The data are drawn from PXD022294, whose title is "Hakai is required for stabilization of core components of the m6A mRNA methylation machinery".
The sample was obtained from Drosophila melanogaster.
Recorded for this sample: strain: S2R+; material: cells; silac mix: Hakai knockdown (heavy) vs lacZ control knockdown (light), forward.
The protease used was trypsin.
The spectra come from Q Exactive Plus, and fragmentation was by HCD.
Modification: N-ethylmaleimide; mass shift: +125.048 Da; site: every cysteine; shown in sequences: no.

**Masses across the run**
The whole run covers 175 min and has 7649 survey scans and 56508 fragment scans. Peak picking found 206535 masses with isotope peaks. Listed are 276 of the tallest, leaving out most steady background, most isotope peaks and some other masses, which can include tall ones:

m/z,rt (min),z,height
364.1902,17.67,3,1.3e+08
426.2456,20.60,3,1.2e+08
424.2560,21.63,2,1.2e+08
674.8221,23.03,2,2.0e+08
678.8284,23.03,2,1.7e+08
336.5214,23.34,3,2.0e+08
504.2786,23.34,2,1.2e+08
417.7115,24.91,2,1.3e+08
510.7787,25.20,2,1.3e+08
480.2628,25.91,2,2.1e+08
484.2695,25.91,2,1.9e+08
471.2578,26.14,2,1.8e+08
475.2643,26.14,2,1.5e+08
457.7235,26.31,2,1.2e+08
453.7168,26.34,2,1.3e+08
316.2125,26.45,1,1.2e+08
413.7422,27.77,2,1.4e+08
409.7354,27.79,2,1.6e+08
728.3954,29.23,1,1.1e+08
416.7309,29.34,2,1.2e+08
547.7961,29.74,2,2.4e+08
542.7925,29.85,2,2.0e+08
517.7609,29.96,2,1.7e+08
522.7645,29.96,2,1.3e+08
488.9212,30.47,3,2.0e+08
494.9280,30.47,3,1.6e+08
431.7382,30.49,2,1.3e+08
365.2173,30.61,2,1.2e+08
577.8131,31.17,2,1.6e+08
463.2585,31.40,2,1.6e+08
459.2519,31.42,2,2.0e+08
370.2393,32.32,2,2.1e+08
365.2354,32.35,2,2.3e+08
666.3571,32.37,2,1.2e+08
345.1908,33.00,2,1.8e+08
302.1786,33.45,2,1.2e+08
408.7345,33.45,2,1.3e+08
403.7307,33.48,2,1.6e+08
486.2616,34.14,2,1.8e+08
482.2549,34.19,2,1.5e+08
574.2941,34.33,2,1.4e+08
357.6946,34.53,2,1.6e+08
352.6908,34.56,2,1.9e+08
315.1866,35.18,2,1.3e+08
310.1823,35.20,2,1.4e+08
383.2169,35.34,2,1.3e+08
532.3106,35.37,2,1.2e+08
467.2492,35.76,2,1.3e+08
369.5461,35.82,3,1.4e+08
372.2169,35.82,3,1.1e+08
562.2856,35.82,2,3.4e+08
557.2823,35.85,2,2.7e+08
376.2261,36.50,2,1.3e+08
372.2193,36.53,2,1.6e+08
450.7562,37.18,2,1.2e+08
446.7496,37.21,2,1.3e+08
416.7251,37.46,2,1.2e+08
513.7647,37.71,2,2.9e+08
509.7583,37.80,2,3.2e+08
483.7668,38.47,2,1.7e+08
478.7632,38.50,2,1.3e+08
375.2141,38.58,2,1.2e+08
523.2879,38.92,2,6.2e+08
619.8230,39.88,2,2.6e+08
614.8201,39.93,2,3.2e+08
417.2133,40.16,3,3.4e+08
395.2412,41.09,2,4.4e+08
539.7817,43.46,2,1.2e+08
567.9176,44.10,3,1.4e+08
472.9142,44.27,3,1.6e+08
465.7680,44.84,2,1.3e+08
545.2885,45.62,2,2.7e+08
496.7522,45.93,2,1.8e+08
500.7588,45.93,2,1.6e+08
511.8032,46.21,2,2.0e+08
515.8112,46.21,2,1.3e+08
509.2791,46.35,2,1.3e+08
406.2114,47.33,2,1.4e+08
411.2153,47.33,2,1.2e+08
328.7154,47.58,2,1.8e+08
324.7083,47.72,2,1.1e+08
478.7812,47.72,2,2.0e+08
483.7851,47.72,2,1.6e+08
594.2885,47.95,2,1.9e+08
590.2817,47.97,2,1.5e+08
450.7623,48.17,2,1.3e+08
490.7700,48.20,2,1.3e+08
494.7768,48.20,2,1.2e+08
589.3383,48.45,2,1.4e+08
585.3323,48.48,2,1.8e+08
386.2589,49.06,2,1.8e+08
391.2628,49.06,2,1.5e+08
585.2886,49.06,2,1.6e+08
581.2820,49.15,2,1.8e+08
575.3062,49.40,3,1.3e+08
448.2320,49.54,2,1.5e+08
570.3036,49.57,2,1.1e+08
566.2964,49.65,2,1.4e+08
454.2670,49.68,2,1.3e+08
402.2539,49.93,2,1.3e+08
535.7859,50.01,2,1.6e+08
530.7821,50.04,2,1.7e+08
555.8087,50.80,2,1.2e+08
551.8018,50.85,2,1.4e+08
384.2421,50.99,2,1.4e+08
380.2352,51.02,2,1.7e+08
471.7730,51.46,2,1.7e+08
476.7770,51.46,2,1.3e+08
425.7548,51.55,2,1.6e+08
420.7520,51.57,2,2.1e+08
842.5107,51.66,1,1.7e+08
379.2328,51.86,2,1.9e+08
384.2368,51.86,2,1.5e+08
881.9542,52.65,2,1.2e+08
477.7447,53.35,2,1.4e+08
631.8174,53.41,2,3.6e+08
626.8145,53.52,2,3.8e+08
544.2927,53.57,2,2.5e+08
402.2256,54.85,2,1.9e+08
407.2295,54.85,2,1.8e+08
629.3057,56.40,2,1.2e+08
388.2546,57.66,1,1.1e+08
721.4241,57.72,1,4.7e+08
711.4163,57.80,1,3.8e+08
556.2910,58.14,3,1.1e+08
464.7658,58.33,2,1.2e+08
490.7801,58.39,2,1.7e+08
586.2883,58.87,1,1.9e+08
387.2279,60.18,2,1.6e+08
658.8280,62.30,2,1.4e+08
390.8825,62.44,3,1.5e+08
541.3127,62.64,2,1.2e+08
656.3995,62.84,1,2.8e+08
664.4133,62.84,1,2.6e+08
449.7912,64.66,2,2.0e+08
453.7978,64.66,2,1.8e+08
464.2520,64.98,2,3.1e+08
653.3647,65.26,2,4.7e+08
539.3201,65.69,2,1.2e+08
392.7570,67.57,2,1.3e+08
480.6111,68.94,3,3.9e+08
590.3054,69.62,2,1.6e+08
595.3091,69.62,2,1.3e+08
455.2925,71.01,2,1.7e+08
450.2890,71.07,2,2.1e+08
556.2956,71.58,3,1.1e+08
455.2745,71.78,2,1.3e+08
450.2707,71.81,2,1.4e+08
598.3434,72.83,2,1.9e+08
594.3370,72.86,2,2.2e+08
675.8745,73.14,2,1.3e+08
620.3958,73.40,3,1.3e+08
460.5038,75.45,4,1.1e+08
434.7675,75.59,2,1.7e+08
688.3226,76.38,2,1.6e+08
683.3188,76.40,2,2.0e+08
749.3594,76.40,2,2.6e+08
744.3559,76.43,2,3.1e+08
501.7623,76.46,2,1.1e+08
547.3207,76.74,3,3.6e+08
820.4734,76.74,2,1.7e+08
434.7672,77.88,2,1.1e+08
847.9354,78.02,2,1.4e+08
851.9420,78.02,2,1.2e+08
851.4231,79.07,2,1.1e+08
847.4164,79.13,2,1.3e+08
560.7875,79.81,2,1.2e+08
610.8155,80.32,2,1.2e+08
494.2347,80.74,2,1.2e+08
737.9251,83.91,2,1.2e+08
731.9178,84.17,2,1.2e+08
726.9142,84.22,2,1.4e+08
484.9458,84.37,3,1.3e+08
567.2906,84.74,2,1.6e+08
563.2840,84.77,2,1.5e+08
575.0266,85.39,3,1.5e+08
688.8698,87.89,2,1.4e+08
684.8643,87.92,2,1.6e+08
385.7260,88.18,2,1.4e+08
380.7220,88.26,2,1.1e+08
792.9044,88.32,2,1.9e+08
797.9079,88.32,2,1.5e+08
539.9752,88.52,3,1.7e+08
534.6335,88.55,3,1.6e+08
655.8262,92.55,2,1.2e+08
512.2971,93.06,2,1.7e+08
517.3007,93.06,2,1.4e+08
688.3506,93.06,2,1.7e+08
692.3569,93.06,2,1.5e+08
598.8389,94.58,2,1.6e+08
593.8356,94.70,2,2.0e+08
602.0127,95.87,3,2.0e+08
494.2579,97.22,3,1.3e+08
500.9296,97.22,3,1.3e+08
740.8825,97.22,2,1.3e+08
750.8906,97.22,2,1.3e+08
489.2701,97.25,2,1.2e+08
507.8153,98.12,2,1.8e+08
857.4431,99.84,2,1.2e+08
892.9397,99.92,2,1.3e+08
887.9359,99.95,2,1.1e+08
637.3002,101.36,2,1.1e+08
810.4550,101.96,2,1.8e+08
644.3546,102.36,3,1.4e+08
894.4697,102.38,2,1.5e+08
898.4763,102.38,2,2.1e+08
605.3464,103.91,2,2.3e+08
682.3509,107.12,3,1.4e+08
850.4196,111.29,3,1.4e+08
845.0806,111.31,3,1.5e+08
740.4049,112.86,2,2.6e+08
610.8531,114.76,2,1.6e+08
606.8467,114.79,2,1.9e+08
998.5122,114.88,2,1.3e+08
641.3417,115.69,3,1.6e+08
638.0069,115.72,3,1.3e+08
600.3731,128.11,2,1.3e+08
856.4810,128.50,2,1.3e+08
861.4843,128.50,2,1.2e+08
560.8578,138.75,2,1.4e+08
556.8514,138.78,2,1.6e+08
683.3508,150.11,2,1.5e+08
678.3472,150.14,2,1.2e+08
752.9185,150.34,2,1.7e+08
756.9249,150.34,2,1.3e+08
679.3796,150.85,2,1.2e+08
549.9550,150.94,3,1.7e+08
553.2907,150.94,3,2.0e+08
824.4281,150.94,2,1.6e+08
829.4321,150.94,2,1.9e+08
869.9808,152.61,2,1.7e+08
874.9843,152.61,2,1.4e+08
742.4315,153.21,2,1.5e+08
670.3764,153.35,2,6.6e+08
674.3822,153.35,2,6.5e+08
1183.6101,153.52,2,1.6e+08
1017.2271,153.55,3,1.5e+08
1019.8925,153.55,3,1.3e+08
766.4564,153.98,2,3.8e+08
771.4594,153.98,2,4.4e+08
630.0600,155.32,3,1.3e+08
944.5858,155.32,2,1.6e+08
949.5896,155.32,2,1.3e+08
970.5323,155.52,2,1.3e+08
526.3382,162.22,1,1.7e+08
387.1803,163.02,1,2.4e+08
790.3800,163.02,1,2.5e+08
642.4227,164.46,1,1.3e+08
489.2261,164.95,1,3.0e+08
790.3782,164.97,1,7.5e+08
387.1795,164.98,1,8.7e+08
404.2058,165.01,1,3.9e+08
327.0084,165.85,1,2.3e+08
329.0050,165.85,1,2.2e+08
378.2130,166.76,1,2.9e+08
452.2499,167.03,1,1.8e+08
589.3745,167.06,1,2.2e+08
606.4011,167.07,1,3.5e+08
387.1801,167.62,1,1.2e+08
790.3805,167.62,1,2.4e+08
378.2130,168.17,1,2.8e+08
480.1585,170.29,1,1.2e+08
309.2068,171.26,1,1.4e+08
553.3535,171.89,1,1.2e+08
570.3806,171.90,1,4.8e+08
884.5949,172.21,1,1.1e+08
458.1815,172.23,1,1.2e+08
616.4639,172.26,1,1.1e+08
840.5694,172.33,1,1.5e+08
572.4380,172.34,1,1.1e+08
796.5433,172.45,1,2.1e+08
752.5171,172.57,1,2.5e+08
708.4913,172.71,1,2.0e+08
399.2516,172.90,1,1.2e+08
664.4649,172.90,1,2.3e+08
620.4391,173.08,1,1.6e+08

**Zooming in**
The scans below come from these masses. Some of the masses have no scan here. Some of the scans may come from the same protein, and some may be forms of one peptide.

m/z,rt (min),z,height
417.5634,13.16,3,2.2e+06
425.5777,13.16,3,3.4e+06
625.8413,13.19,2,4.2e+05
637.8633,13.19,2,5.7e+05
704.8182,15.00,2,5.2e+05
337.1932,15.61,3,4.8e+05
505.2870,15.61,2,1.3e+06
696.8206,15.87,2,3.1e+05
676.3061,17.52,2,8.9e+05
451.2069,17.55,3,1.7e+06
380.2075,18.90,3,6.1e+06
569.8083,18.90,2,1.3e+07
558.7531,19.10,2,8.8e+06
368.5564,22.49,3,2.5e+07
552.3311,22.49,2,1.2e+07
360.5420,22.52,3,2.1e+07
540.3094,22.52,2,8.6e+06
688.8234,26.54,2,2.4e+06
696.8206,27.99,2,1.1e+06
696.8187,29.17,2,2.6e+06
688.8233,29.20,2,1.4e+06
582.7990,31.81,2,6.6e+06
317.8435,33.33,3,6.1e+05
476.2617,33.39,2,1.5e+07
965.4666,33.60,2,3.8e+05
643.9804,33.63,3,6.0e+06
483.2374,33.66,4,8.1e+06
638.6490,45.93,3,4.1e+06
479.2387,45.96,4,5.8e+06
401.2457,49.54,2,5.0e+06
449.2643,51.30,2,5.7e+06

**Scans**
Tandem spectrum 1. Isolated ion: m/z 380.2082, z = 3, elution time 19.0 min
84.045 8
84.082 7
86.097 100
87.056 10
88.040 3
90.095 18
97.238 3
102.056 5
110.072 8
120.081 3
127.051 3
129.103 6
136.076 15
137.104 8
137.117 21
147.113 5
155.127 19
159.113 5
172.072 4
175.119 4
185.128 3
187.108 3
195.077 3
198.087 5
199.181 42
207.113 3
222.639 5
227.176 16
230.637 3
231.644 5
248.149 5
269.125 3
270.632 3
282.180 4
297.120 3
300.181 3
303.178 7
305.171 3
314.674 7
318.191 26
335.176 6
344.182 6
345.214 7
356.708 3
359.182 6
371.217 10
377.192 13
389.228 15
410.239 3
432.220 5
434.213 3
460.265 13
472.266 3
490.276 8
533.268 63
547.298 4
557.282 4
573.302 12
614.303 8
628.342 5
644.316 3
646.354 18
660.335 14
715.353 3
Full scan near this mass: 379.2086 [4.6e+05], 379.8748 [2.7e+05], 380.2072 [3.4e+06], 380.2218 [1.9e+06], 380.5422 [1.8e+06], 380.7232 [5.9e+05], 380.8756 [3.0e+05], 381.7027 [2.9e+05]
Peak identities:
155.127  y1 +K[Label:13C(6)15N(2)]
318.191  y2 +Y
389.228  y3 +A
460.265  y4 +A
230.637  y4^2+
137.117  y1-H2O
300.181  y2-H2O
371.217  y3-H2O
557.282  y5-NH3
614.303  y6-NH3
248.149  b2-H2O
377.192  b3-H2O
490.276  b4-H2O
547.298  b5-H2O
102.056  a1
84.045  imm E-H2O
86.097  imm L/I
87.056  imm N
136.076  imm Y
Shortlist: {"EK[Label:13C(6)15N(2)]ELGNAAYK[Label:13C(6)15N(2)]": "leaning, 80%"}

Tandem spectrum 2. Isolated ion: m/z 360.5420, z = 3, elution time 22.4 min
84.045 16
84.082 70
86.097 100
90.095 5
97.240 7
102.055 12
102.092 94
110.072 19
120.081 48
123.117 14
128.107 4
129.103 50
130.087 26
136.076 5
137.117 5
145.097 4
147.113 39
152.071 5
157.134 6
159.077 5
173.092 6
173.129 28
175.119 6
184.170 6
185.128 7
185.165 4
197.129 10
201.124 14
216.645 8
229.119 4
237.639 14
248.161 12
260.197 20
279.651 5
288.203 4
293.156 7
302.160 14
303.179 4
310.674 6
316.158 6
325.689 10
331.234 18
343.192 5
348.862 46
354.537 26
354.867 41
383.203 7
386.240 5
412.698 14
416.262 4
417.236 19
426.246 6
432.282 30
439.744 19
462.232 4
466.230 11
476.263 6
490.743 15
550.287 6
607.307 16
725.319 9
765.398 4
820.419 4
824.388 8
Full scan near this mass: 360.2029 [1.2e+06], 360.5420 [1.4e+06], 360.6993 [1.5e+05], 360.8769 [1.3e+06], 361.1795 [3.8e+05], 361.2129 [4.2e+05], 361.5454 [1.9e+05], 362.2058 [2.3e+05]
Peak identities:
147.113  y1 +K
260.197  y2 +L
331.234  y3 +A
432.282  y4 +T
216.645  y4^2+
476.263  y8^2+
129.103  b2^2+ +KK
820.419  b7
130.087  y1-NH3
316.158  b5-NH3^2+
354.537  precursor-H2O^3+
354.867  precursor-NH3^3+
145.097  internal TA-CO
157.134  internal AL-CO
173.092  internal TA
185.128  internal AL
84.045  imm E-H2O
84.082  imm K-NH3
86.097  imm L/I
102.055  imm E
120.081  imm F
Shortlist: {"KKDFETALK": "confident, 99%"}

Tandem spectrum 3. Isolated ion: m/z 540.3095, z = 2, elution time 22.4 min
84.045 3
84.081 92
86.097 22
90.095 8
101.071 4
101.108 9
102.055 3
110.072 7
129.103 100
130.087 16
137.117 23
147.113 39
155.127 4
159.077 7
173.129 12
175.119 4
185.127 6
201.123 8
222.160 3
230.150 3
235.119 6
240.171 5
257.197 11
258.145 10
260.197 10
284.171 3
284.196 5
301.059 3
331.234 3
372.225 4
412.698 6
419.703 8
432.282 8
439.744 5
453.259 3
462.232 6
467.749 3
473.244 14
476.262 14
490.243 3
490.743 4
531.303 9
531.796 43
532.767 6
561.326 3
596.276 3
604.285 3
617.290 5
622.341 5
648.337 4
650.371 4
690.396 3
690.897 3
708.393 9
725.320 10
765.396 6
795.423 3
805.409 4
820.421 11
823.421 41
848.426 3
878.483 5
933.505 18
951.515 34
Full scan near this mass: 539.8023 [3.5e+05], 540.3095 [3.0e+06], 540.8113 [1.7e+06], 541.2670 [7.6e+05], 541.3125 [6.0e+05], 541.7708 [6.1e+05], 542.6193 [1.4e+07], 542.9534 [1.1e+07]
Same neutral mass as scan 2, in a different charge state and at about the same time. The peaks in common include scan 2's b7, y1, y2, y3, y4 and y8^2+.
Peak identities:
147.113  y1 +K
260.197  y2 +L
331.234  y3 +A
432.282  y4 +T
561.326  y5 +E
708.393  y6 +F
823.421  y7 +D
951.515  y8 +K
476.262  y8^2+
257.197  b2 +KK
372.225  b3 +D
648.337  b5 +FE
820.421  b7 +TA
933.505  b8 +L
129.103  y1-H2O
130.087  y1-NH3
805.409  y7-H2O
467.749  y8-NH3^2+
240.171  b2-NH3
101.108  a1
531.303  precursor-H2O^2+
531.796  precursor-NH3^2+
185.127  internal AL
84.045  imm E-H2O
84.081  imm K-NH3
86.097  imm L/I
102.055  imm E
Shortlist: {"KKDFETALK": "confident, 99%"}

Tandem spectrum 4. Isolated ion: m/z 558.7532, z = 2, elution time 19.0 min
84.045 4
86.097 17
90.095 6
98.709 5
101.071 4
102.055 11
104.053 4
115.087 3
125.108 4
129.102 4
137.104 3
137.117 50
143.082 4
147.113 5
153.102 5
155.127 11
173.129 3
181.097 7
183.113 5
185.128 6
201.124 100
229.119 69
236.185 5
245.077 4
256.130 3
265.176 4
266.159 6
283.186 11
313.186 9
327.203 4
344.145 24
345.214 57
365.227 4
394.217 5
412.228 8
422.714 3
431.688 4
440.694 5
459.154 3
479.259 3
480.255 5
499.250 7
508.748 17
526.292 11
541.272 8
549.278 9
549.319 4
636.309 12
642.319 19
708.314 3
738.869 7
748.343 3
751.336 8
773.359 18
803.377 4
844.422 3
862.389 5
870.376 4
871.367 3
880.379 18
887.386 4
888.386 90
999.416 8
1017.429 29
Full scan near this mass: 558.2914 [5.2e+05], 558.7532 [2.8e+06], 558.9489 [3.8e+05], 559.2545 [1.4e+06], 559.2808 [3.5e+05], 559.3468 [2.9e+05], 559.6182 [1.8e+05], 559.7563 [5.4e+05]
Peak identities:
155.127  y1 +K[Label:13C(6)15N(2)]
283.186  y2 +Q
412.228  y3 +E
541.272  y4 +E
642.319  y5 +T
773.359  y6 +M
888.386  y7 +D
1017.429  y8 +E
229.119  b2 +VE
344.145  b3 +D
137.117  y1-H2O
265.176  y2-H2O
266.159  y2-NH3
394.217  y3-H2O
870.376  y7-H2O
871.367  y7-NH3
999.416  y8-H2O
201.124  a2
245.077  internal ED
84.045  imm E-H2O
101.071  imm Q
102.055  imm E
104.053  imm M
Shortlist: {"VEDMTEEQK[Label:13C(6)15N(2)]": "confident, 99%"}

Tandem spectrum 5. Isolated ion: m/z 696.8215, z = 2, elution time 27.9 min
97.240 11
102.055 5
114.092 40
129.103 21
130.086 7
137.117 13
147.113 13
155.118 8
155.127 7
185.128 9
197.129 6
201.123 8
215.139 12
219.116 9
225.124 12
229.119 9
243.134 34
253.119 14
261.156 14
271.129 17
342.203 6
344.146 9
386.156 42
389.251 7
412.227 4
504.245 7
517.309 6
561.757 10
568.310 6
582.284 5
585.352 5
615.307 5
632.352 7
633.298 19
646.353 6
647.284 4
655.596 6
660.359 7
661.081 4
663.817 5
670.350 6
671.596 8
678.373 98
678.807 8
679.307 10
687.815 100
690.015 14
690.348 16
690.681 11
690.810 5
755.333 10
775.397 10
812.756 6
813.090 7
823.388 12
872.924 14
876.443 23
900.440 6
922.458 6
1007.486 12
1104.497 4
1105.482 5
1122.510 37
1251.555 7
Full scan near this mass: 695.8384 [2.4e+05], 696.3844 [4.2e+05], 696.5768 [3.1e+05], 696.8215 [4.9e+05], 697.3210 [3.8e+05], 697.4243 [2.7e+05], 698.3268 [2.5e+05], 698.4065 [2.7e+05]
Peak identities:
147.113  y1 +K
261.156  y2 +N
389.251  y3 +K
517.309  y4 +Q
646.353  y5 +E
775.397  y6 +E
876.443  y7 +T
1007.486  y8 +M
504.245  y8^2+
1122.510  y9 +D
561.757  y9^2+
1251.555  y10 +E
271.129  b2 +[Acetyl]-VE
386.156  b3 +D
129.103  y1-H2O
130.086  y1-NH3
1104.497  y9-H2O
1105.482  y9-NH3
253.119  b2-H2O
114.092  a1
243.134  a2
687.815  precursor-H2O^2+
102.055  imm E
Shortlist: {"[Acetyl]-VEDMTEEQKNK": "tentative, 45%"}

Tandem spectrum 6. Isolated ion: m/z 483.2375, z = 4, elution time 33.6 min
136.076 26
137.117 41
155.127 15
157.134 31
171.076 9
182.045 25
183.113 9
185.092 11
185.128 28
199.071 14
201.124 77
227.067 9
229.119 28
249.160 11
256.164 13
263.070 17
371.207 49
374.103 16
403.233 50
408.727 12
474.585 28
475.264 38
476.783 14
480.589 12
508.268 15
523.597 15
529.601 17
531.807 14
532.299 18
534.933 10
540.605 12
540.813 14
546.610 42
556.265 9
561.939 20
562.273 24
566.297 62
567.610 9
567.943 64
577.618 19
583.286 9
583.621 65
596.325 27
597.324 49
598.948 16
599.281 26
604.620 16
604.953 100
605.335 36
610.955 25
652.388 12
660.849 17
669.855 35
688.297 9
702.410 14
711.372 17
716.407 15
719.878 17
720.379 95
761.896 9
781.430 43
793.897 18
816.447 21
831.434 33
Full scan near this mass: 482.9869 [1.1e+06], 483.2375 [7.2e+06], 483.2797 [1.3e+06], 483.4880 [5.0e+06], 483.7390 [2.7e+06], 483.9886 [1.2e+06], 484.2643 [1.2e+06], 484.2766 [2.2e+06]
Peak identities:
185.128  y1 +R[Label:13C(6)15N(4)]
256.164  y2 +A
403.233  y3 +F
566.297  y4 +Y
702.410  y5 +K[Label:13C(6)15N(2)]
816.447  y6 +N
408.727  y6^2+
476.783  y7^2+ +K[Label:13C(6)15N(2)]
540.813  y8^2+ +Q
605.335  y9^2+ +E
669.855  y10^2+ +E
720.379  y11^2+ +T
480.589  y11^3+
793.897  y12^2+ +M[Oxidation]
529.601  y12^3+
567.943  y13^3+ +D
610.955  y14^3+ +E
229.119  b2 +VE
532.299  y8-NH3^2+
596.325  y9-H2O^2+
660.849  y10-H2O^2+
711.372  y11-H2O^2+
761.896  y12-CH4SO^2+
201.124  a2
263.070  internal DM[Oxidation]
136.076  imm Y
Shortlist: {"VEDM[Oxidation]TEEQK[Label:13C(6)15N(2)]NK[Label:13C(6)15N(2)]YFAR[Label:13C(6)15N(4)]": "confident, 99%"}

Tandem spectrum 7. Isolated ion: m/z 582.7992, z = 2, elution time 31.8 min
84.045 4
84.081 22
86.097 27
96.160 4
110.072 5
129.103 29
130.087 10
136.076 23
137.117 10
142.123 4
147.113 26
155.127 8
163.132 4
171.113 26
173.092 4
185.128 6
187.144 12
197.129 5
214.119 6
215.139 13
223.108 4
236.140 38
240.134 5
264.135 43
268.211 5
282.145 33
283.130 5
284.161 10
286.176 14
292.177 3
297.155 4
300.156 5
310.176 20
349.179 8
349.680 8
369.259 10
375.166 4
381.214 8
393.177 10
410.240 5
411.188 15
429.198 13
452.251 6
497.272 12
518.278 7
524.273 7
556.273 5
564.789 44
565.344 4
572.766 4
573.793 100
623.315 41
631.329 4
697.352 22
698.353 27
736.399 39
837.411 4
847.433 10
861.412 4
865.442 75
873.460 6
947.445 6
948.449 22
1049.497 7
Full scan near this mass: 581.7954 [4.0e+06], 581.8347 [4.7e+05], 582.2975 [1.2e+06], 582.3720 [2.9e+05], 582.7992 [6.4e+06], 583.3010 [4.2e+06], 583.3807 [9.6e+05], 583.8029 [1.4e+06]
Peak identities:
147.113  y1 +K
310.176  y2 +Y
381.214  y3 +A
452.251  y4 +A
623.315  y6 +GN
736.399  y7 +L
865.442  y8 +E
497.272  y9^2+ +K
300.156  b2 +[Acetyl]-EK
429.198  b3 +E
129.103  y1-H2O
130.087  y1-NH3
847.433  y8-H2O
282.145  b2-H2O
283.130  b2-NH3
411.188  b3-H2O
524.273  b4-H2O
837.411  b8-H2O
573.793  precursor-H2O^2+
171.113  internal LG
84.045  imm E-H2O
84.081  imm K-NH3
86.097  imm L/I
136.076  imm Y
Shortlist: {"[Acetyl]-EKELGNAAYK": "fairly confident, 85%"}

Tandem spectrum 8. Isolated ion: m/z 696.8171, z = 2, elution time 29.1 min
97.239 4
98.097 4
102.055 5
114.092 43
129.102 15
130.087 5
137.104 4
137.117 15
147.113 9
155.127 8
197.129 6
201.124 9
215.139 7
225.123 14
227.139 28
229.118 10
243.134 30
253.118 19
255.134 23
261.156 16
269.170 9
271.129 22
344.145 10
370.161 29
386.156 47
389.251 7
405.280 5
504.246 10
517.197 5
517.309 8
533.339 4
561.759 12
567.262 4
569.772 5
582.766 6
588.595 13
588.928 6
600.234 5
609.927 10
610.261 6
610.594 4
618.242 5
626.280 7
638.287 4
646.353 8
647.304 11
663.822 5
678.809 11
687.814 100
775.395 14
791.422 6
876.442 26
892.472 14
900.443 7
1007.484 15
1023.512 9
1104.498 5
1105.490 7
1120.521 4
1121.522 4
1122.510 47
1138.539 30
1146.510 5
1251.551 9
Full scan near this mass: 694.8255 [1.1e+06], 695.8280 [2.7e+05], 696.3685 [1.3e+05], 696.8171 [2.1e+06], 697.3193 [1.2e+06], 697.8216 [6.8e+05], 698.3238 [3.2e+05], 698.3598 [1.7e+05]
Peak identities:
147.113  y1 +K
261.156  y2 +N
389.251  y3 +K
517.309  y4 +Q
646.353  y5 +E
775.395  y6 +E
876.442  y7 +T
1007.484  y8 +M
504.246  y8^2+
1122.510  y9 +D
561.759  y9^2+
1251.551  y10 +E
626.280  y10^2+
271.129  b2 +[Acetyl]-VE
386.156  b3 +D
517.197  b4 +M
618.242  b5 +T
129.102  y1-H2O
130.087  y1-NH3
1104.498  y9-H2O
1105.490  y9-NH3
253.118  b2-H2O
600.234  b5-H2O
114.092  a1
243.134  a2
687.814  precursor-H2O^2+
102.055  imm E
Shortlist: {"[Acetyl]-VEDMTEEQKNK": "leaning, 75%"}

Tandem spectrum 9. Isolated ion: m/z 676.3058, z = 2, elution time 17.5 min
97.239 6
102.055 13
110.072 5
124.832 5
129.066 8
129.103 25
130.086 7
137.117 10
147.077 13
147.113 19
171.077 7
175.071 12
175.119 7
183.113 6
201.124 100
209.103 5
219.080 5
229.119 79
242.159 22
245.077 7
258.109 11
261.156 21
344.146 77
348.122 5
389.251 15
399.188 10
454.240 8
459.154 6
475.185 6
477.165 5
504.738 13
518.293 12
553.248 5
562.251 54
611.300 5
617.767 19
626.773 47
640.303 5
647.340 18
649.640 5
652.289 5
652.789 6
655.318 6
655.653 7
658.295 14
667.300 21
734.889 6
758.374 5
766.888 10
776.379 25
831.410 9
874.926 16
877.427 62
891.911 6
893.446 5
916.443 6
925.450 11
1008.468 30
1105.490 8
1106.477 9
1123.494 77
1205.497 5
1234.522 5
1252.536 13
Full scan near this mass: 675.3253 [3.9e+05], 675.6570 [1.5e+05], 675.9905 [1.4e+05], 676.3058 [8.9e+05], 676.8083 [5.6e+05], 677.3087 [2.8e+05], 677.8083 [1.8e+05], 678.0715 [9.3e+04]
Against scan 4, this peptide measures about 235.11 Da heavier. The peaks in common include that scan's b2 and b3. Shifted by that mass: that scan's y2 to 518.293 (y4 here), y3 to 647.340 (y5 here), y4 to 776.379 (y6 here), y5 to 877.427 (y7 here), y6 to 1008.468 (y8 here).
Peak identities:
147.113  y1 +K
261.156  y2 +N
389.251  y3 +K
518.293  y4 +Q[Deamidated]
647.340  y5 +E
776.379  y6 +E
877.427  y7 +T
1008.468  y8 +M
504.738  y8^2+
1123.494  y9 +D
562.251  y9^2+
1252.536  y10 +E
626.773  y10^2+
229.119  b2 +VE
344.146  b3 +D
475.185  b4 +M
1205.497  b10
129.103  y1-H2O
130.086  y1-NH3
758.374  y6-H2O
1105.490  y9-H2O
1106.477  y9-NH3
553.248  y9-H2O^2+
1234.522  y10-H2O
617.767  y10-H2O^2+
201.124  a2
667.300  precursor-H2O^2+
245.077  internal ED
348.122  internal DMT
477.165  internal EDMT
102.055  imm E
Shortlist: {"VEDMTEEQ[Deamidated]KNK": "confident, 99%"}

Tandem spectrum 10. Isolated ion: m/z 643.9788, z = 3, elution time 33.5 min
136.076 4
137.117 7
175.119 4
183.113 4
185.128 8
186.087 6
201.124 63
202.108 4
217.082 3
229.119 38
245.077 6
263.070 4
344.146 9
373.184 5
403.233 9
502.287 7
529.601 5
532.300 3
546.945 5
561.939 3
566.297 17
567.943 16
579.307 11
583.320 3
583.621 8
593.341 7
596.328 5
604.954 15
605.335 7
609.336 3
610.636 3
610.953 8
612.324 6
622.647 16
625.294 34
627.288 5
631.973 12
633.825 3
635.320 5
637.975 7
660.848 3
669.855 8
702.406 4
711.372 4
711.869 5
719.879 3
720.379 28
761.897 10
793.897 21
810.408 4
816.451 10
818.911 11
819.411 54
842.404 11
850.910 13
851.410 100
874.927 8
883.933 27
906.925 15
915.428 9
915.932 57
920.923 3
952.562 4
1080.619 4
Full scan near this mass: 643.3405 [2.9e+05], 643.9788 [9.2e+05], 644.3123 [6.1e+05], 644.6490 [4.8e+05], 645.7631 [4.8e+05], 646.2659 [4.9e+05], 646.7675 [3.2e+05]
The same neutral mass as scan 6, in a different charge state and at about the same time. Shared peaks include that scan's y6, y9^2+, y10^2+, y11^2+, y12^2+, y12^3+, y13^3+ and y14^3+.
Peak identities:
185.128  y1 +R[Label:13C(6)15N(4)]
403.233  y3 +FA
566.297  y4 +Y
702.406  y5 +K[Label:13C(6)15N(2)]
816.451  y6 +N
952.562  y7 +K[Label:13C(6)15N(2)]
1080.619  y8 +Q
605.335  y9^2+ +E
669.855  y10^2+ +E
720.379  y11^2+ +T
793.897  y12^2+ +M[Oxidation]
529.601  y12^3+
851.410  y13^2+ +D
567.943  y13^3+
915.932  y14^2+ +E
610.953  y14^3+
229.119  b2 +VE
344.146  b3 +D
532.300  y8-NH3^2+
596.328  y9-H2O^2+
660.848  y10-H2O^2+
711.372  y11-H2O^2+
711.869  y11-NH3^2+
761.897  y12-CH4SO^2+
819.411  y13-CH4SO^2+
842.404  y13-H2O^2+
883.933  y14-CH4SO^2+
906.925  y14-H2O^2+
201.124  a2
622.647  precursor-CH4SO^3+
637.975  precursor-H2O^3+
217.082  internal ED-CO
245.077  internal ED
263.070  internal DM[Oxidation]
136.076  imm Y
Shortlist: {"VEDM[Oxidation]TEEQK[Label:13C(6)15N(2)]NK[Label:13C(6)15N(2)]YFAR[Label:13C(6)15N(4)]": "confident, 99%"}

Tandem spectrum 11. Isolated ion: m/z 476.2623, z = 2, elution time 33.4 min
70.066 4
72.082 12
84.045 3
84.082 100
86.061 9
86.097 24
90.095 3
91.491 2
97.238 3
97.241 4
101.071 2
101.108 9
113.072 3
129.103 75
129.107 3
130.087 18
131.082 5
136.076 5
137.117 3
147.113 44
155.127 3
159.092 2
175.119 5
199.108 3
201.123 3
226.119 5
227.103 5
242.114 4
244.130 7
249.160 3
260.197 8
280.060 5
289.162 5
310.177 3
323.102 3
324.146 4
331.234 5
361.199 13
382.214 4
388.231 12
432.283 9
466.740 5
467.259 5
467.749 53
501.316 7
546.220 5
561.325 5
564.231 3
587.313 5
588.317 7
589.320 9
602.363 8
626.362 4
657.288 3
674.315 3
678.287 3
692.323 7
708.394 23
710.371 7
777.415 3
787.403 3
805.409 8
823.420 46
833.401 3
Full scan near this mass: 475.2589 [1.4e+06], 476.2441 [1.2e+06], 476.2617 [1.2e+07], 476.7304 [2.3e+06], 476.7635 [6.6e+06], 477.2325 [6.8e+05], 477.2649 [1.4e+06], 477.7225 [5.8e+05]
Compared with scan 2, the neutral mass is about 128.09 Da lighter. Recurring here: scan 2's y1, y2, y3 and y4. Moved by the same mass: that scan's b7 to 692.323 (b6 here).
Peak identities:
147.113  y1 +K
260.197  y2 +L
331.234  y3 +A
432.283  y4 +T
561.325  y5 +E
708.394  y6 +F
823.420  y7 +D
244.130  b2 +KD
692.323  b6
805.409  b7 +L
129.103  y1-H2O
130.087  y1-NH3
226.119  b2-H2O
227.103  b2-NH3
674.315  b6-H2O
787.403  b7-H2O
101.108  a1
777.415  a7
467.259  precursor-H2O^2+
467.749  precursor-NH3^2+
84.045  imm E-H2O
84.082  imm K-NH3
86.097  imm L/I
Shortlist: {"KDFETALK": "confident, 99%"}

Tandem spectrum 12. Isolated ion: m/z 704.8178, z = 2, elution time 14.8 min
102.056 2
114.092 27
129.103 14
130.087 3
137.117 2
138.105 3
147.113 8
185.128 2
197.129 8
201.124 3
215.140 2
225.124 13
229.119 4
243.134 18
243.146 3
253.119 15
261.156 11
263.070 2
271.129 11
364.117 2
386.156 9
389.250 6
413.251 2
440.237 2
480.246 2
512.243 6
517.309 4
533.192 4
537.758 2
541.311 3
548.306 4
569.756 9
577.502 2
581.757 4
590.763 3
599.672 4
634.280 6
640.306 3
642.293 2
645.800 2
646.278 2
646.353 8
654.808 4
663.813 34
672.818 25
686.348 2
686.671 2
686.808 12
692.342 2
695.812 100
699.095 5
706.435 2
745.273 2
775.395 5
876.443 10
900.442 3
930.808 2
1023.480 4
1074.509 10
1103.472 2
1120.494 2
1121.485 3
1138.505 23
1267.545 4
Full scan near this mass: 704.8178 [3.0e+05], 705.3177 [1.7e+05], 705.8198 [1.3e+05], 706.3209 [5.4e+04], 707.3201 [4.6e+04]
Compared with scan 9, this peptide measures about 57.02 Da heavier. The peaks in common include scan 9's y1, y2 and y3.
Peak identities:
147.113  y1 +K
261.156  y2 +N
389.250  y3 +K
517.309  y4 +Q
646.353  y5 +E
775.395  y6 +E
876.443  y7 +T
1023.480  y8 +M[Oxidation]
512.243  y8^2+
1138.505  y9 +D
569.756  y9^2+
1267.545  y10 +E
634.280  y10^2+
271.129  b2 +[Acetyl]-VE
386.156  b3 +D
533.192  b4 +M[Oxidation]
129.103  y1-H2O
130.087  y1-NH3
243.146  y2-H2O
480.246  y8-CH4SO^2+
1074.509  y9-CH4SO
1120.494  y9-H2O
1121.485  y9-NH3
537.758  y9-CH4SO^2+
253.119  b2-H2O
745.273  b6-H2O
114.092  a1
243.134  a2
672.818  precursor-CH4SO^2+
695.812  precursor-H2O^2+
263.070  internal DM[Oxidation]
364.117  internal DM[Oxidation]T
102.056  imm E
Shortlist: {"[Acetyl]-VEDM[Oxidation]TEEQKNK": "leaning, 75%"}

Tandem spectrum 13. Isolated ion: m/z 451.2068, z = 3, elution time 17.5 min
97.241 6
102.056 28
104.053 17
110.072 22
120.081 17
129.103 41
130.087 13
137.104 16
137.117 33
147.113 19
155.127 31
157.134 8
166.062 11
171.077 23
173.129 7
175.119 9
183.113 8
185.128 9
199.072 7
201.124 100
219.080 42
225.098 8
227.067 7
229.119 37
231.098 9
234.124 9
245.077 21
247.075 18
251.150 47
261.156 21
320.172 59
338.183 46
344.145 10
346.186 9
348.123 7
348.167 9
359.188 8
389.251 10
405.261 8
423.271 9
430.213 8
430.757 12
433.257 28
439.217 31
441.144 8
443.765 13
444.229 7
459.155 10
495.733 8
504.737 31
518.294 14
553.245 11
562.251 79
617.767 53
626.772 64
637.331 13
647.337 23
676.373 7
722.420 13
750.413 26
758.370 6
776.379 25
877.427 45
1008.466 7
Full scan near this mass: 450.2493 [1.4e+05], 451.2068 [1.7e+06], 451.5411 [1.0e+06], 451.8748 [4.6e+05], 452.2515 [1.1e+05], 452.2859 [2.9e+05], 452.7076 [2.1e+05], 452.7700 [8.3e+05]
Same neutral mass as scan 9, at another charge and at about the same time. The peaks in common include that scan's y4, y5, y6, y7, y8, y8^2+, y9^2+ and y10^2+.
Peak identities:
147.113  y1 +K
261.156  y2 +N
389.251  y3 +K
518.294  y4 +Q[Deamidated]
647.337  y5 +E
776.379  y6 +E
877.427  y7 +T
439.217  y7^2+
1008.466  y8 +M
504.737  y8^2+
562.251  y9^2+ +D
626.772  y10^2+ +E
229.119  b2 +VE
344.145  b3 +D
129.103  y1-H2O
130.087  y1-NH3
758.370  y6-H2O
430.213  y7-H2O^2+
495.733  y8-H2O^2+
553.245  y9-H2O^2+
617.767  y10-H2O^2+
201.124  a2
219.080  internal DM-CO
227.067  internal ED-H2O
231.098  internal TE
245.077  internal ED
247.075  internal DM
348.123  internal DMT
102.056  imm E
104.053  imm M
Shortlist: {"VEDMTEEQ[Deamidated]KNK": "confident, 99%"}

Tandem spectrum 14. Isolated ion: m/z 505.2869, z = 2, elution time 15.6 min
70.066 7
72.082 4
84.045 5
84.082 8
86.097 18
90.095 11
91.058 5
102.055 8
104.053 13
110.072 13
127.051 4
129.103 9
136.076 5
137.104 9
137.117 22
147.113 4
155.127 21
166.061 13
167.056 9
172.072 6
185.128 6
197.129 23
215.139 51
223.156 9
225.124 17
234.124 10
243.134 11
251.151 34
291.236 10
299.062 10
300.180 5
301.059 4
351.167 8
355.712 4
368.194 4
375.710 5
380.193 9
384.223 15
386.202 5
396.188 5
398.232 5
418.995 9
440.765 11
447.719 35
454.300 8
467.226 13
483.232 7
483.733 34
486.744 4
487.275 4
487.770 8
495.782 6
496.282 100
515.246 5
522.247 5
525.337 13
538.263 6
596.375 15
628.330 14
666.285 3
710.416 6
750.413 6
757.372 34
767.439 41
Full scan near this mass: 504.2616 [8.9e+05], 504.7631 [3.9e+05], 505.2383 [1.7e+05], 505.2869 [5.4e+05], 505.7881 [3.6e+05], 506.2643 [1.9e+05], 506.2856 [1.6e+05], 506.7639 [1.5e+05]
Peak identities:
155.127  y1 +K[Label:13C(6)15N(2)]
291.236  y2 +K[Label:13C(6)15N(2)]
454.300  y3 +Y
525.337  y4 +A
596.375  y5 +A
710.416  y6 +N
355.712  y6^2+
767.439  y7 +G
384.223  y7^2+
440.765  y8^2+ +L
243.134  b2 +EL
137.117  y1-H2O
750.413  y7-NH3
375.710  y7-NH3^2+
225.124  b2-H2O
396.188  b4-H2O
467.226  b5-H2O
538.263  b6-H2O
102.055  a1
215.139  a2
496.282  precursor-H2O^2+
172.072  internal GN
300.180  internal YK[Label:13C(6)15N(2)]
84.045  imm E-H2O
86.097  imm L/I
136.076  imm Y
Shortlist: {"ELGNAAYK[Label:13C(6)15N(2)]K[Label:13C(6)15N(2)]": "confident, 99%"}

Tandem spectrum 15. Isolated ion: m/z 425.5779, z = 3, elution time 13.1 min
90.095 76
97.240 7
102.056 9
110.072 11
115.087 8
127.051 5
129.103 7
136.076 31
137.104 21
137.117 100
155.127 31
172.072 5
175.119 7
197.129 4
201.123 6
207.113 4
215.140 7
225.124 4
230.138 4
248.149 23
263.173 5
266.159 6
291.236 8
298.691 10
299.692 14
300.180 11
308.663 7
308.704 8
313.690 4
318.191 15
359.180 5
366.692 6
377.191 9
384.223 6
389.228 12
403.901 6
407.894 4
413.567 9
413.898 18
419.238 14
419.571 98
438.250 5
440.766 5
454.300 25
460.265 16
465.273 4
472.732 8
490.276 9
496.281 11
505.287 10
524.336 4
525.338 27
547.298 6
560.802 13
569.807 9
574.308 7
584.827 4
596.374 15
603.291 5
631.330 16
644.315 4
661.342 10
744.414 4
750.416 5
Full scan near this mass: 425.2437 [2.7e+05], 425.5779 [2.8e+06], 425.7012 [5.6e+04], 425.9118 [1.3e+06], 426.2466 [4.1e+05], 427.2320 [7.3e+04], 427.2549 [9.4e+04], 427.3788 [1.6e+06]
Peak identities:
155.127  y1 +K[Label:13C(6)15N(2)]
318.191  y2 +Y
389.228  y3 +A
460.265  y4 +A
574.308  y5 +N
631.330  y6 +G
744.414  y7 +L
505.287  y9^2+ +K[Label:13C(6)15N(2)]E
569.807  y10^2+ +E
266.159  b2 +K[Label:13C(6)15N(2)]E
560.802  b10^2+
137.117  y1-H2O
300.180  y2-H2O
496.281  y9-H2O^2+
248.149  b2-H2O
419.571  precursor-H2O^3+
102.056  imm E
136.076  imm Y
Shortlist: {"K[Label:13C(6)15N(2)]EK[Label:13C(6)15N(2)]ELGNAAYK[Label:13C(6)15N(2)]": "confident, 99%"}

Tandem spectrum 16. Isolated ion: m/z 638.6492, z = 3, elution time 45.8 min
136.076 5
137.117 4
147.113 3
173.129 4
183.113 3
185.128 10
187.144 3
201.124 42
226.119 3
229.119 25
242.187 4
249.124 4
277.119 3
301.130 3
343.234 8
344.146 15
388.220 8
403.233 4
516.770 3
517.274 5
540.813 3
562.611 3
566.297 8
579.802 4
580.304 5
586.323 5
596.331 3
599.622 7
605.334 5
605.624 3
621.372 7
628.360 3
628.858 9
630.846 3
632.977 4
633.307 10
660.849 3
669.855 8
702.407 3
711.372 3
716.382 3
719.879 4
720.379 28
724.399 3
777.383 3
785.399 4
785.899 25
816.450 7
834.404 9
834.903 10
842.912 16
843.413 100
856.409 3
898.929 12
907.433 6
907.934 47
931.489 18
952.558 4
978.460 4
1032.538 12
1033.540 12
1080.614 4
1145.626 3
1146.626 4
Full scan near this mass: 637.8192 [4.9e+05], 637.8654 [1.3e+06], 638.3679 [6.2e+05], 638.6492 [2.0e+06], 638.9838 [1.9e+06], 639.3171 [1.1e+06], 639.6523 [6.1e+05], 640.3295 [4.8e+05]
Compared with scan 10, the neutral mass is about 15.99 Da lighter. Shared peaks include that scan's y4, y5, y6, y7, y8, y9^2+, y10^2+ and y11^2+. Moved by the same mass, divided by the ion's charge: scan 10's y12^2+ to 785.899, y13^2+ to 843.413, y13^3+ to 562.611, y14^2+ to 907.934, y14^3+ to 605.624.
Peak identities:
185.128  y1 +R[Label:13C(6)15N(4)]
403.233  y3 +FA
566.297  y4 +Y
702.407  y5 +K[Label:13C(6)15N(2)]
816.450  y6 +N
952.558  y7 +K[Label:13C(6)15N(2)]
1080.614  y8 +Q
540.813  y8^2+
605.334  y9^2+ +E
669.855  y10^2+ +E
720.379  y11^2+ +T
785.899  y12^2+ +M
843.413  y13^2+ +D
562.611  y13^3+
907.934  y14^2+ +E
605.624  y14^3+
229.119  b2 +VE
344.146  b3 +D
596.331  y9-H2O^2+
660.849  y10-H2O^2+
711.372  y11-H2O^2+
777.383  y12-NH3^2+
834.404  y13-H2O^2+
834.903  y13-NH3^2+
898.929  y14-H2O^2+
856.409  b14-H2O^2+
201.124  a2
632.977  precursor-NH3^3+
136.076  imm Y
Shortlist: {"VEDMTEEQK[Label:13C(6)15N(2)]NK[Label:13C(6)15N(2)]YFAR[Label:13C(6)15N(4)]": "confident, 99%"}

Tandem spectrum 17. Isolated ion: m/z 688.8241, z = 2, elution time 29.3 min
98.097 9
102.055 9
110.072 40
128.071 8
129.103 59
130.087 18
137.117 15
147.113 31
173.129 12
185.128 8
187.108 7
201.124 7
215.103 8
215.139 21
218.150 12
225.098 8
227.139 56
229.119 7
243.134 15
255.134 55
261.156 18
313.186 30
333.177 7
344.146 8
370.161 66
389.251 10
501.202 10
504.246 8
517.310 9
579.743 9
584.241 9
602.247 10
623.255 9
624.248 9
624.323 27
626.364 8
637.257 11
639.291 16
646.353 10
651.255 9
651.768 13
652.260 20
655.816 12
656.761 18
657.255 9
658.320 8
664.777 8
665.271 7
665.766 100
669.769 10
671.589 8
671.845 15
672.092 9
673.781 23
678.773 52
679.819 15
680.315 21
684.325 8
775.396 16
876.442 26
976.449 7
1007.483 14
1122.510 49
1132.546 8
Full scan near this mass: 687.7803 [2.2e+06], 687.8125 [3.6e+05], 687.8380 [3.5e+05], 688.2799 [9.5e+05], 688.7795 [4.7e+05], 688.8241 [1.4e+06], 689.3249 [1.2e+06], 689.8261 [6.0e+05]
Against scan 13, this peptide measures about 25.04 Da heavier. Recurring here: scan 13's y1, y2 and y3.
Peak identities:
147.113  y1 +K
261.156  y2 +N
389.251  y3 +K
517.310  y4 +Q
646.353  y5 +E
775.396  y6 +E
876.442  y7 +T
1007.483  y8 +M
504.246  y8^2+
1122.510  y9 +D
255.134  b2 +[Delta:H(2)C(2)]-VE
370.161  b3 +D
501.202  b4 +M
602.247  b5 +T
129.103  y1-H2O
130.087  y1-NH3
584.241  b5-H2O
98.097  a1
227.139  a2
679.819  precursor-H2O^2+
680.315  precursor-NH3^2+
102.055  imm E
Shortlist: {"[Delta:H(2)C(2)]-VEDMTEEQKNK": "tentative, 60%"}

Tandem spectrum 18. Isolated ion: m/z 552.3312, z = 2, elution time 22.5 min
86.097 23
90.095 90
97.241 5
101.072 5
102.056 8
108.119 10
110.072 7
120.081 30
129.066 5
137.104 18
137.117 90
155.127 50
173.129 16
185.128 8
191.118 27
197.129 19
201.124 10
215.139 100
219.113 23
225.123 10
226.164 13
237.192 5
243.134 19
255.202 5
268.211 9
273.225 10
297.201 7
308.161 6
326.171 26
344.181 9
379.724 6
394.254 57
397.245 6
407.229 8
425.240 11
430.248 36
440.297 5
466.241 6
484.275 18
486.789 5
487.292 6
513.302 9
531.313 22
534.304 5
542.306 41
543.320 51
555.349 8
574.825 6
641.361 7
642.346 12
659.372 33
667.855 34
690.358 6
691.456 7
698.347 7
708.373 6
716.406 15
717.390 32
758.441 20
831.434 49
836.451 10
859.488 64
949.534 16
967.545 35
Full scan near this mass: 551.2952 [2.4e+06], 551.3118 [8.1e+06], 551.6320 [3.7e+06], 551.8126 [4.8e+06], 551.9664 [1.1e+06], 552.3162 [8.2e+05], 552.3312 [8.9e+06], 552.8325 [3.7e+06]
Peak identities:
155.127  y1 +K[Label:13C(6)15N(2)]
268.211  y2 +L
440.297  y4 +TA
716.406  y6 +FE
831.434  y7 +D
967.545  y8 +K[Label:13C(6)15N(2)]
484.275  y8^2+
273.225  b2 +K[Label:13C(6)15N(2)]K[Label:13C(6)15N(2)]
836.451  b7
949.534  b8 +L
137.117  y1-H2O
543.320  precursor-H2O^2+
86.097  imm L/I
102.056  imm E
120.081  imm F
Shortlist: {"K[Label:13C(6)15N(2)]K[Label:13C(6)15N(2)]DFETALK[Label:13C(6)15N(2)]": "confident, 99%"}

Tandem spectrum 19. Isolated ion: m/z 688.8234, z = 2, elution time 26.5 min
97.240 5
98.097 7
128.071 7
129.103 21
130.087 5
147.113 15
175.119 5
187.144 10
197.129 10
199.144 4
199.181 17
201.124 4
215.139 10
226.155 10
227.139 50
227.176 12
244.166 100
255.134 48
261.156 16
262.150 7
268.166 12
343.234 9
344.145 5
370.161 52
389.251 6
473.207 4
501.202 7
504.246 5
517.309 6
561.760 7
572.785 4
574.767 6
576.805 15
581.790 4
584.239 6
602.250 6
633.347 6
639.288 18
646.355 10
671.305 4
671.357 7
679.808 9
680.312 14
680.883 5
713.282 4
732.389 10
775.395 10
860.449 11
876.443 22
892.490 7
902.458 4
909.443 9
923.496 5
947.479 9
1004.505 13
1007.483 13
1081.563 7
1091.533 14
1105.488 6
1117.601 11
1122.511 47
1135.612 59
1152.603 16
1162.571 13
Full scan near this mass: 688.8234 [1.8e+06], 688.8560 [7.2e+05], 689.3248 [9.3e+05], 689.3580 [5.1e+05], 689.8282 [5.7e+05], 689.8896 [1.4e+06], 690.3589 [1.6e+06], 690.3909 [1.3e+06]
Peak identities:
147.113  y1 +K
261.156  y2 +N
389.251  y3 +K
517.309  y4 +Q
646.355  y5 +E
775.395  y6 +E
876.443  y7 +T
1007.483  y8 +M
504.246  y8^2+
1122.511  y9 +D
561.760  y9^2+
255.134  b2 +[Delta:H(2)C(2)]-VE
370.161  b3 +D
501.202  b4 +M
602.250  b5 +T
129.103  y1-H2O
130.087  y1-NH3
1105.488  y9-NH3
584.239  b5-H2O
713.282  b6-H2O
98.097  a1
227.139  a2
473.207  a4
680.312  precursor-NH3^2+
Shortlist: {"[Delta:H(2)C(2)]-VEDMTEEQKNK": "doubtful, 25%"}

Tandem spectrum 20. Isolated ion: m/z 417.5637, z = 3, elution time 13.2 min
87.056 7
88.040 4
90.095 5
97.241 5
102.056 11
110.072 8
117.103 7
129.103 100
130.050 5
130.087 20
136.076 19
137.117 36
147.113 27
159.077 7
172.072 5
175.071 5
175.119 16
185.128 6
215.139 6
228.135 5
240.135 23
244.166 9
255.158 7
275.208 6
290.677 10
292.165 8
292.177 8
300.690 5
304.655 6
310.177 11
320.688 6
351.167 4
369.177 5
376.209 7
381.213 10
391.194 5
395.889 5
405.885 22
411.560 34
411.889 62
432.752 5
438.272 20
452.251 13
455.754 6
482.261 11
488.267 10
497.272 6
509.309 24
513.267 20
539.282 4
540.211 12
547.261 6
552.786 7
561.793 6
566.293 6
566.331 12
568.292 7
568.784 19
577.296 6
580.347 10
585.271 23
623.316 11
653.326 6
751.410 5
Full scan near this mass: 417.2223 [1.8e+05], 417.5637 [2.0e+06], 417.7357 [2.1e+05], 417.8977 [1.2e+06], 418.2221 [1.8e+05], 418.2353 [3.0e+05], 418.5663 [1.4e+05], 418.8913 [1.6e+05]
Peak identities:
147.113  y1 +K
275.208  y2 +K
438.272  y3 +Y
509.309  y4 +A
255.158  y4^2+
580.347  y5 +A
290.677  y5^2+
751.410  y7 +GN
376.209  y7^2+
432.752  y8^2+ +L
497.272  y9^2+ +E
552.786  b10^2+
129.103  y1-H2O
130.087  y1-NH3
488.267  y9-H2O^2+
240.135  b2-H2O
369.177  b3-H2O
482.261  b4-H2O
539.282  b5-H2O
653.326  b6-H2O
102.056  a1
411.560  precursor-H2O^3+
411.889  precursor-NH3^3+
172.072  internal GN
292.165  internal YK
87.056  imm N
136.076  imm Y
Shortlist: {"EKELGNAAYKK": "confident, 99%"}

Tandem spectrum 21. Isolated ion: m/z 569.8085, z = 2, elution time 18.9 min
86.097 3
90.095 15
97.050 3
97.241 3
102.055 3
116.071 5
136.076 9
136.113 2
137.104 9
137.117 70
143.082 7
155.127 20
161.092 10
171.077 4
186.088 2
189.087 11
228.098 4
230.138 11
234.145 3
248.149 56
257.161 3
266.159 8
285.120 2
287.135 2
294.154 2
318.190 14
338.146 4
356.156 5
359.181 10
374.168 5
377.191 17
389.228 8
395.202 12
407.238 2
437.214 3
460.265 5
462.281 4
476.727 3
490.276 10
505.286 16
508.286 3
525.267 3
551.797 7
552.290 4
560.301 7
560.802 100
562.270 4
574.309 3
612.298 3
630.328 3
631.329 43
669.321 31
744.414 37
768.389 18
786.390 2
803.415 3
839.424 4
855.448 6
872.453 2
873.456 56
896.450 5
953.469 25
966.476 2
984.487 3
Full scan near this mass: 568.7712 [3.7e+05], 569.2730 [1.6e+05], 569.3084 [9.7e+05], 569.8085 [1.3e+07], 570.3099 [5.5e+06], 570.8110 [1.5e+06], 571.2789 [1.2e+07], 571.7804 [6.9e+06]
Relative to scan 15, the neutral mass is about 136.11 Da lighter. Recurring here: that scan's y1, y2, y3, y4, y5, y6, y7 and y9^2+.
Peak identities:
155.127  y1 +K[Label:13C(6)15N(2)]
318.190  y2 +Y
389.228  y3 +A
460.265  y4 +A
574.309  y5 +N
631.329  y6 +G
744.414  y7 +L
873.456  y8 +E
505.286  y9^2+ +K[Label:13C(6)15N(2)]
266.159  b2 +EK[Label:13C(6)15N(2)]
395.202  b3 +E
508.286  b4 +L
984.487  b9
137.117  y1-H2O
855.448  y8-H2O
248.149  b2-H2O
377.191  b3-H2O
490.276  b4-H2O
803.415  b8-H2O
966.476  b9-H2O
102.055  a1
560.802  precursor-H2O^2+
143.082  internal AA
186.088  internal NA
86.097  imm L/I
136.076  imm Y
Shortlist: {"EK[Label:13C(6)15N(2)]ELGNAAYK[Label:13C(6)15N(2)]": "confident, 99%"}

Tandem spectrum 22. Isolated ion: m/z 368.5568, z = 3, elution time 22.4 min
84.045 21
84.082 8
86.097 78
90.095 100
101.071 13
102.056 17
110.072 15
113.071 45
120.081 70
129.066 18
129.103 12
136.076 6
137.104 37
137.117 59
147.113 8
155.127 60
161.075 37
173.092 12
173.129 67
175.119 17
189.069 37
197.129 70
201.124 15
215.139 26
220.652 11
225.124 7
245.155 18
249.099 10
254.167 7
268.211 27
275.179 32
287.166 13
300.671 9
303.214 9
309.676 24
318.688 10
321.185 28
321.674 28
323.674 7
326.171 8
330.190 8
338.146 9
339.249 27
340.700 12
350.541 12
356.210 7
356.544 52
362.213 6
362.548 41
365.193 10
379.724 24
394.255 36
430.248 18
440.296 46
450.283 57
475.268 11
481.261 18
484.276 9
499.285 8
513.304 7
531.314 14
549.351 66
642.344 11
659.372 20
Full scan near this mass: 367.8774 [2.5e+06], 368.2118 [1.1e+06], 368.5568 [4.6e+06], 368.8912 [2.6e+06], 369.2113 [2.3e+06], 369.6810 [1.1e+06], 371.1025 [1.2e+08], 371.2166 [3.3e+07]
Same neutral mass as scan 18, at another charge and at about the same time. Recurring here: that scan's y1, y2, y4 and y8^2+.
Peak identities:
155.127  y1 +K[Label:13C(6)15N(2)]
268.211  y2 +L
339.249  y3 +A
440.296  y4 +T
220.652  y4^2+
484.276  y8^2+
137.117  b2^2+ +K[Label:13C(6)15N(2)]K[Label:13C(6)15N(2)]
475.268  b8^2+
84.045  imm E-H2O
86.097  imm L/I
102.056  imm E
120.081  imm F
Shortlist: {"K[Label:13C(6)15N(2)]K[Label:13C(6)15N(2)]DFETALK[Label:13C(6)15N(2)]": "confident, 99%"}

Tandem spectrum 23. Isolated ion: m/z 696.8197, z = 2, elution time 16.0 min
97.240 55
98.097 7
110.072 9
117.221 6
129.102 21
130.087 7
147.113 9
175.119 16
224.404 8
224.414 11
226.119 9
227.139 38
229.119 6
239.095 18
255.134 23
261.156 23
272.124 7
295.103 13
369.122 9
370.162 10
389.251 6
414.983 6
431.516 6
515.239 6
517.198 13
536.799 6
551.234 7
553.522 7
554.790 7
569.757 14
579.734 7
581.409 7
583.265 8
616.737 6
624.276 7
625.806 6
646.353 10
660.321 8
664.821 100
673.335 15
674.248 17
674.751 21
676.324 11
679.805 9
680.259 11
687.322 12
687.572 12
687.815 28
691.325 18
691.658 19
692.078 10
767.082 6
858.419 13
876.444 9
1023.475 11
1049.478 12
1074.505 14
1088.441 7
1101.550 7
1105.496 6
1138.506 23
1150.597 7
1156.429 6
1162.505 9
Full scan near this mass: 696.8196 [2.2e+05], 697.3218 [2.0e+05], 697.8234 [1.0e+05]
Against scan 13, the neutral mass is about 41.03 Da heavier. Shared peaks include that scan's y1, y2 and y3.
Peak identities:
147.113  y1 +K
261.156  y2 +N
389.251  y3 +K
646.353  y5 +EQ
876.444  y7 +TE
1023.475  y8 +M[Oxidation]
1138.506  y9 +D
569.757  y9^2+
255.134  b2 +[Delta:H(2)C(2)]-VE
370.162  b3 +D
517.198  b4 +M[Oxidation]
129.102  y1-H2O
130.087  y1-NH3
1074.505  y9-CH4SO
98.097  a1
227.139  a2
664.821  precursor-CH4SO^2+
687.815  precursor-H2O^2+
Shortlist: {"[Delta:H(2)C(2)]-VEDM[Oxidation]TEEQKNK": "leaning, 80%"}

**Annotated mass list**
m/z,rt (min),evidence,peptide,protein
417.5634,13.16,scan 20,EKELGNAAYKK,Stip1
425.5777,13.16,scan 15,K[Label:13C(6)15N(2)]EK[Label:13C(6)15N(2)]ELGNAAYK[Label:13C(6)15N(2)],Stip1
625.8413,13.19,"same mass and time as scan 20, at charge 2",EKELGNAAYKK,Stip1
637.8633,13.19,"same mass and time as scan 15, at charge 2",K[Label:13C(6)15N(2)]EK[Label:13C(6)15N(2)]ELGNAAYK[Label:13C(6)15N(2)],Stip1
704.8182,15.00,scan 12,[Acetyl]-VEDM[Oxidation]TEEQKNK (uncertain),"Stip1, if the peptide is right"
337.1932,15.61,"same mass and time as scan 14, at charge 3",ELGNAAYK[Label:13C(6)15N(2)]K[Label:13C(6)15N(2)],Stip1
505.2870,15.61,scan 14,ELGNAAYK[Label:13C(6)15N(2)]K[Label:13C(6)15N(2)],Stip1
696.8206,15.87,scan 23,[Delta:H(2)C(2)]-VEDM[Oxidation]TEEQKNK (uncertain),"Stip1, if the peptide is right"
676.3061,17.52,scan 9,VEDMTEEQ[Deamidated]KNK,Stip1
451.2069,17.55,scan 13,VEDMTEEQ[Deamidated]KNK,Stip1
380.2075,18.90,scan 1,EK[Label:13C(6)15N(2)]ELGNAAYK[Label:13C(6)15N(2)] (uncertain),"Stip1, if the peptide is right"
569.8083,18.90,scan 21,EK[Label:13C(6)15N(2)]ELGNAAYK[Label:13C(6)15N(2)],Stip1
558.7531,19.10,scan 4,VEDMTEEQK[Label:13C(6)15N(2)],Stip1
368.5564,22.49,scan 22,K[Label:13C(6)15N(2)]K[Label:13C(6)15N(2)]DFETALK[Label:13C(6)15N(2)],Stip1
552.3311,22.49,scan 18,K[Label:13C(6)15N(2)]K[Label:13C(6)15N(2)]DFETALK[Label:13C(6)15N(2)],Stip1
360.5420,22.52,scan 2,KKDFETALK,Stip1
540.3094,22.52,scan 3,KKDFETALK,Stip1
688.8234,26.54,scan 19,[Delta:H(2)C(2)]-VEDMTEEQKNK (only a guess),"Stip1, if the peptide is right"
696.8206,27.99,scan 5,[Acetyl]-VEDMTEEQKNK (only a guess),"Stip1, if the peptide is right"
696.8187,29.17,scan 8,[Acetyl]-VEDMTEEQKNK (uncertain),"Stip1, if the peptide is right"
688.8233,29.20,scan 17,[Delta:H(2)C(2)]-VEDMTEEQKNK (uncertain),"Stip1, if the peptide is right"
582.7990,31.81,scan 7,[Acetyl]-EKELGNAAYK,Stip1
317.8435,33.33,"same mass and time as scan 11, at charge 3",KDFETALK,Stip1
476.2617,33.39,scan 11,KDFETALK,Stip1
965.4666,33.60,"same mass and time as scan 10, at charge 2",VEDM[Oxidation]TEEQK[Label:13C(6)15N(2)]NK[Label:13C(6)15N(2)]YFAR[Label:13C(6)15N(4)],Stip1
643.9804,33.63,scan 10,VEDM[Oxidation]TEEQK[Label:13C(6)15N(2)]NK[Label:13C(6)15N(2)]YFAR[Label:13C(6)15N(4)],Stip1
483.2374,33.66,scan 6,VEDM[Oxidation]TEEQK[Label:13C(6)15N(2)]NK[Label:13C(6)15N(2)]YFAR[Label:13C(6)15N(4)],Stip1
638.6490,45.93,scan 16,VEDMTEEQK[Label:13C(6)15N(2)]NK[Label:13C(6)15N(2)]YFAR[Label:13C(6)15N(4)],Stip1
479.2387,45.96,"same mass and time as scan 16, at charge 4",VEDMTEEQK[Label:13C(6)15N(2)]NK[Label:13C(6)15N(2)]YFAR[Label:13C(6)15N(4)],Stip1
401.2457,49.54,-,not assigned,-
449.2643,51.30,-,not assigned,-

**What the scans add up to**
- Scans 2, 3, 4, 6, 7, 9, 10, 11, 13, 14, 15, 16, 18, 20, 21 and 22: 9 peptides of Stress-induced-phosphoprotein 1 (Stip1, Q9VPN5). These scans cover residues 162-196 of its 490 residues. Scans 1, 5, 8, 12, 17, 19 and 23 may belong here too.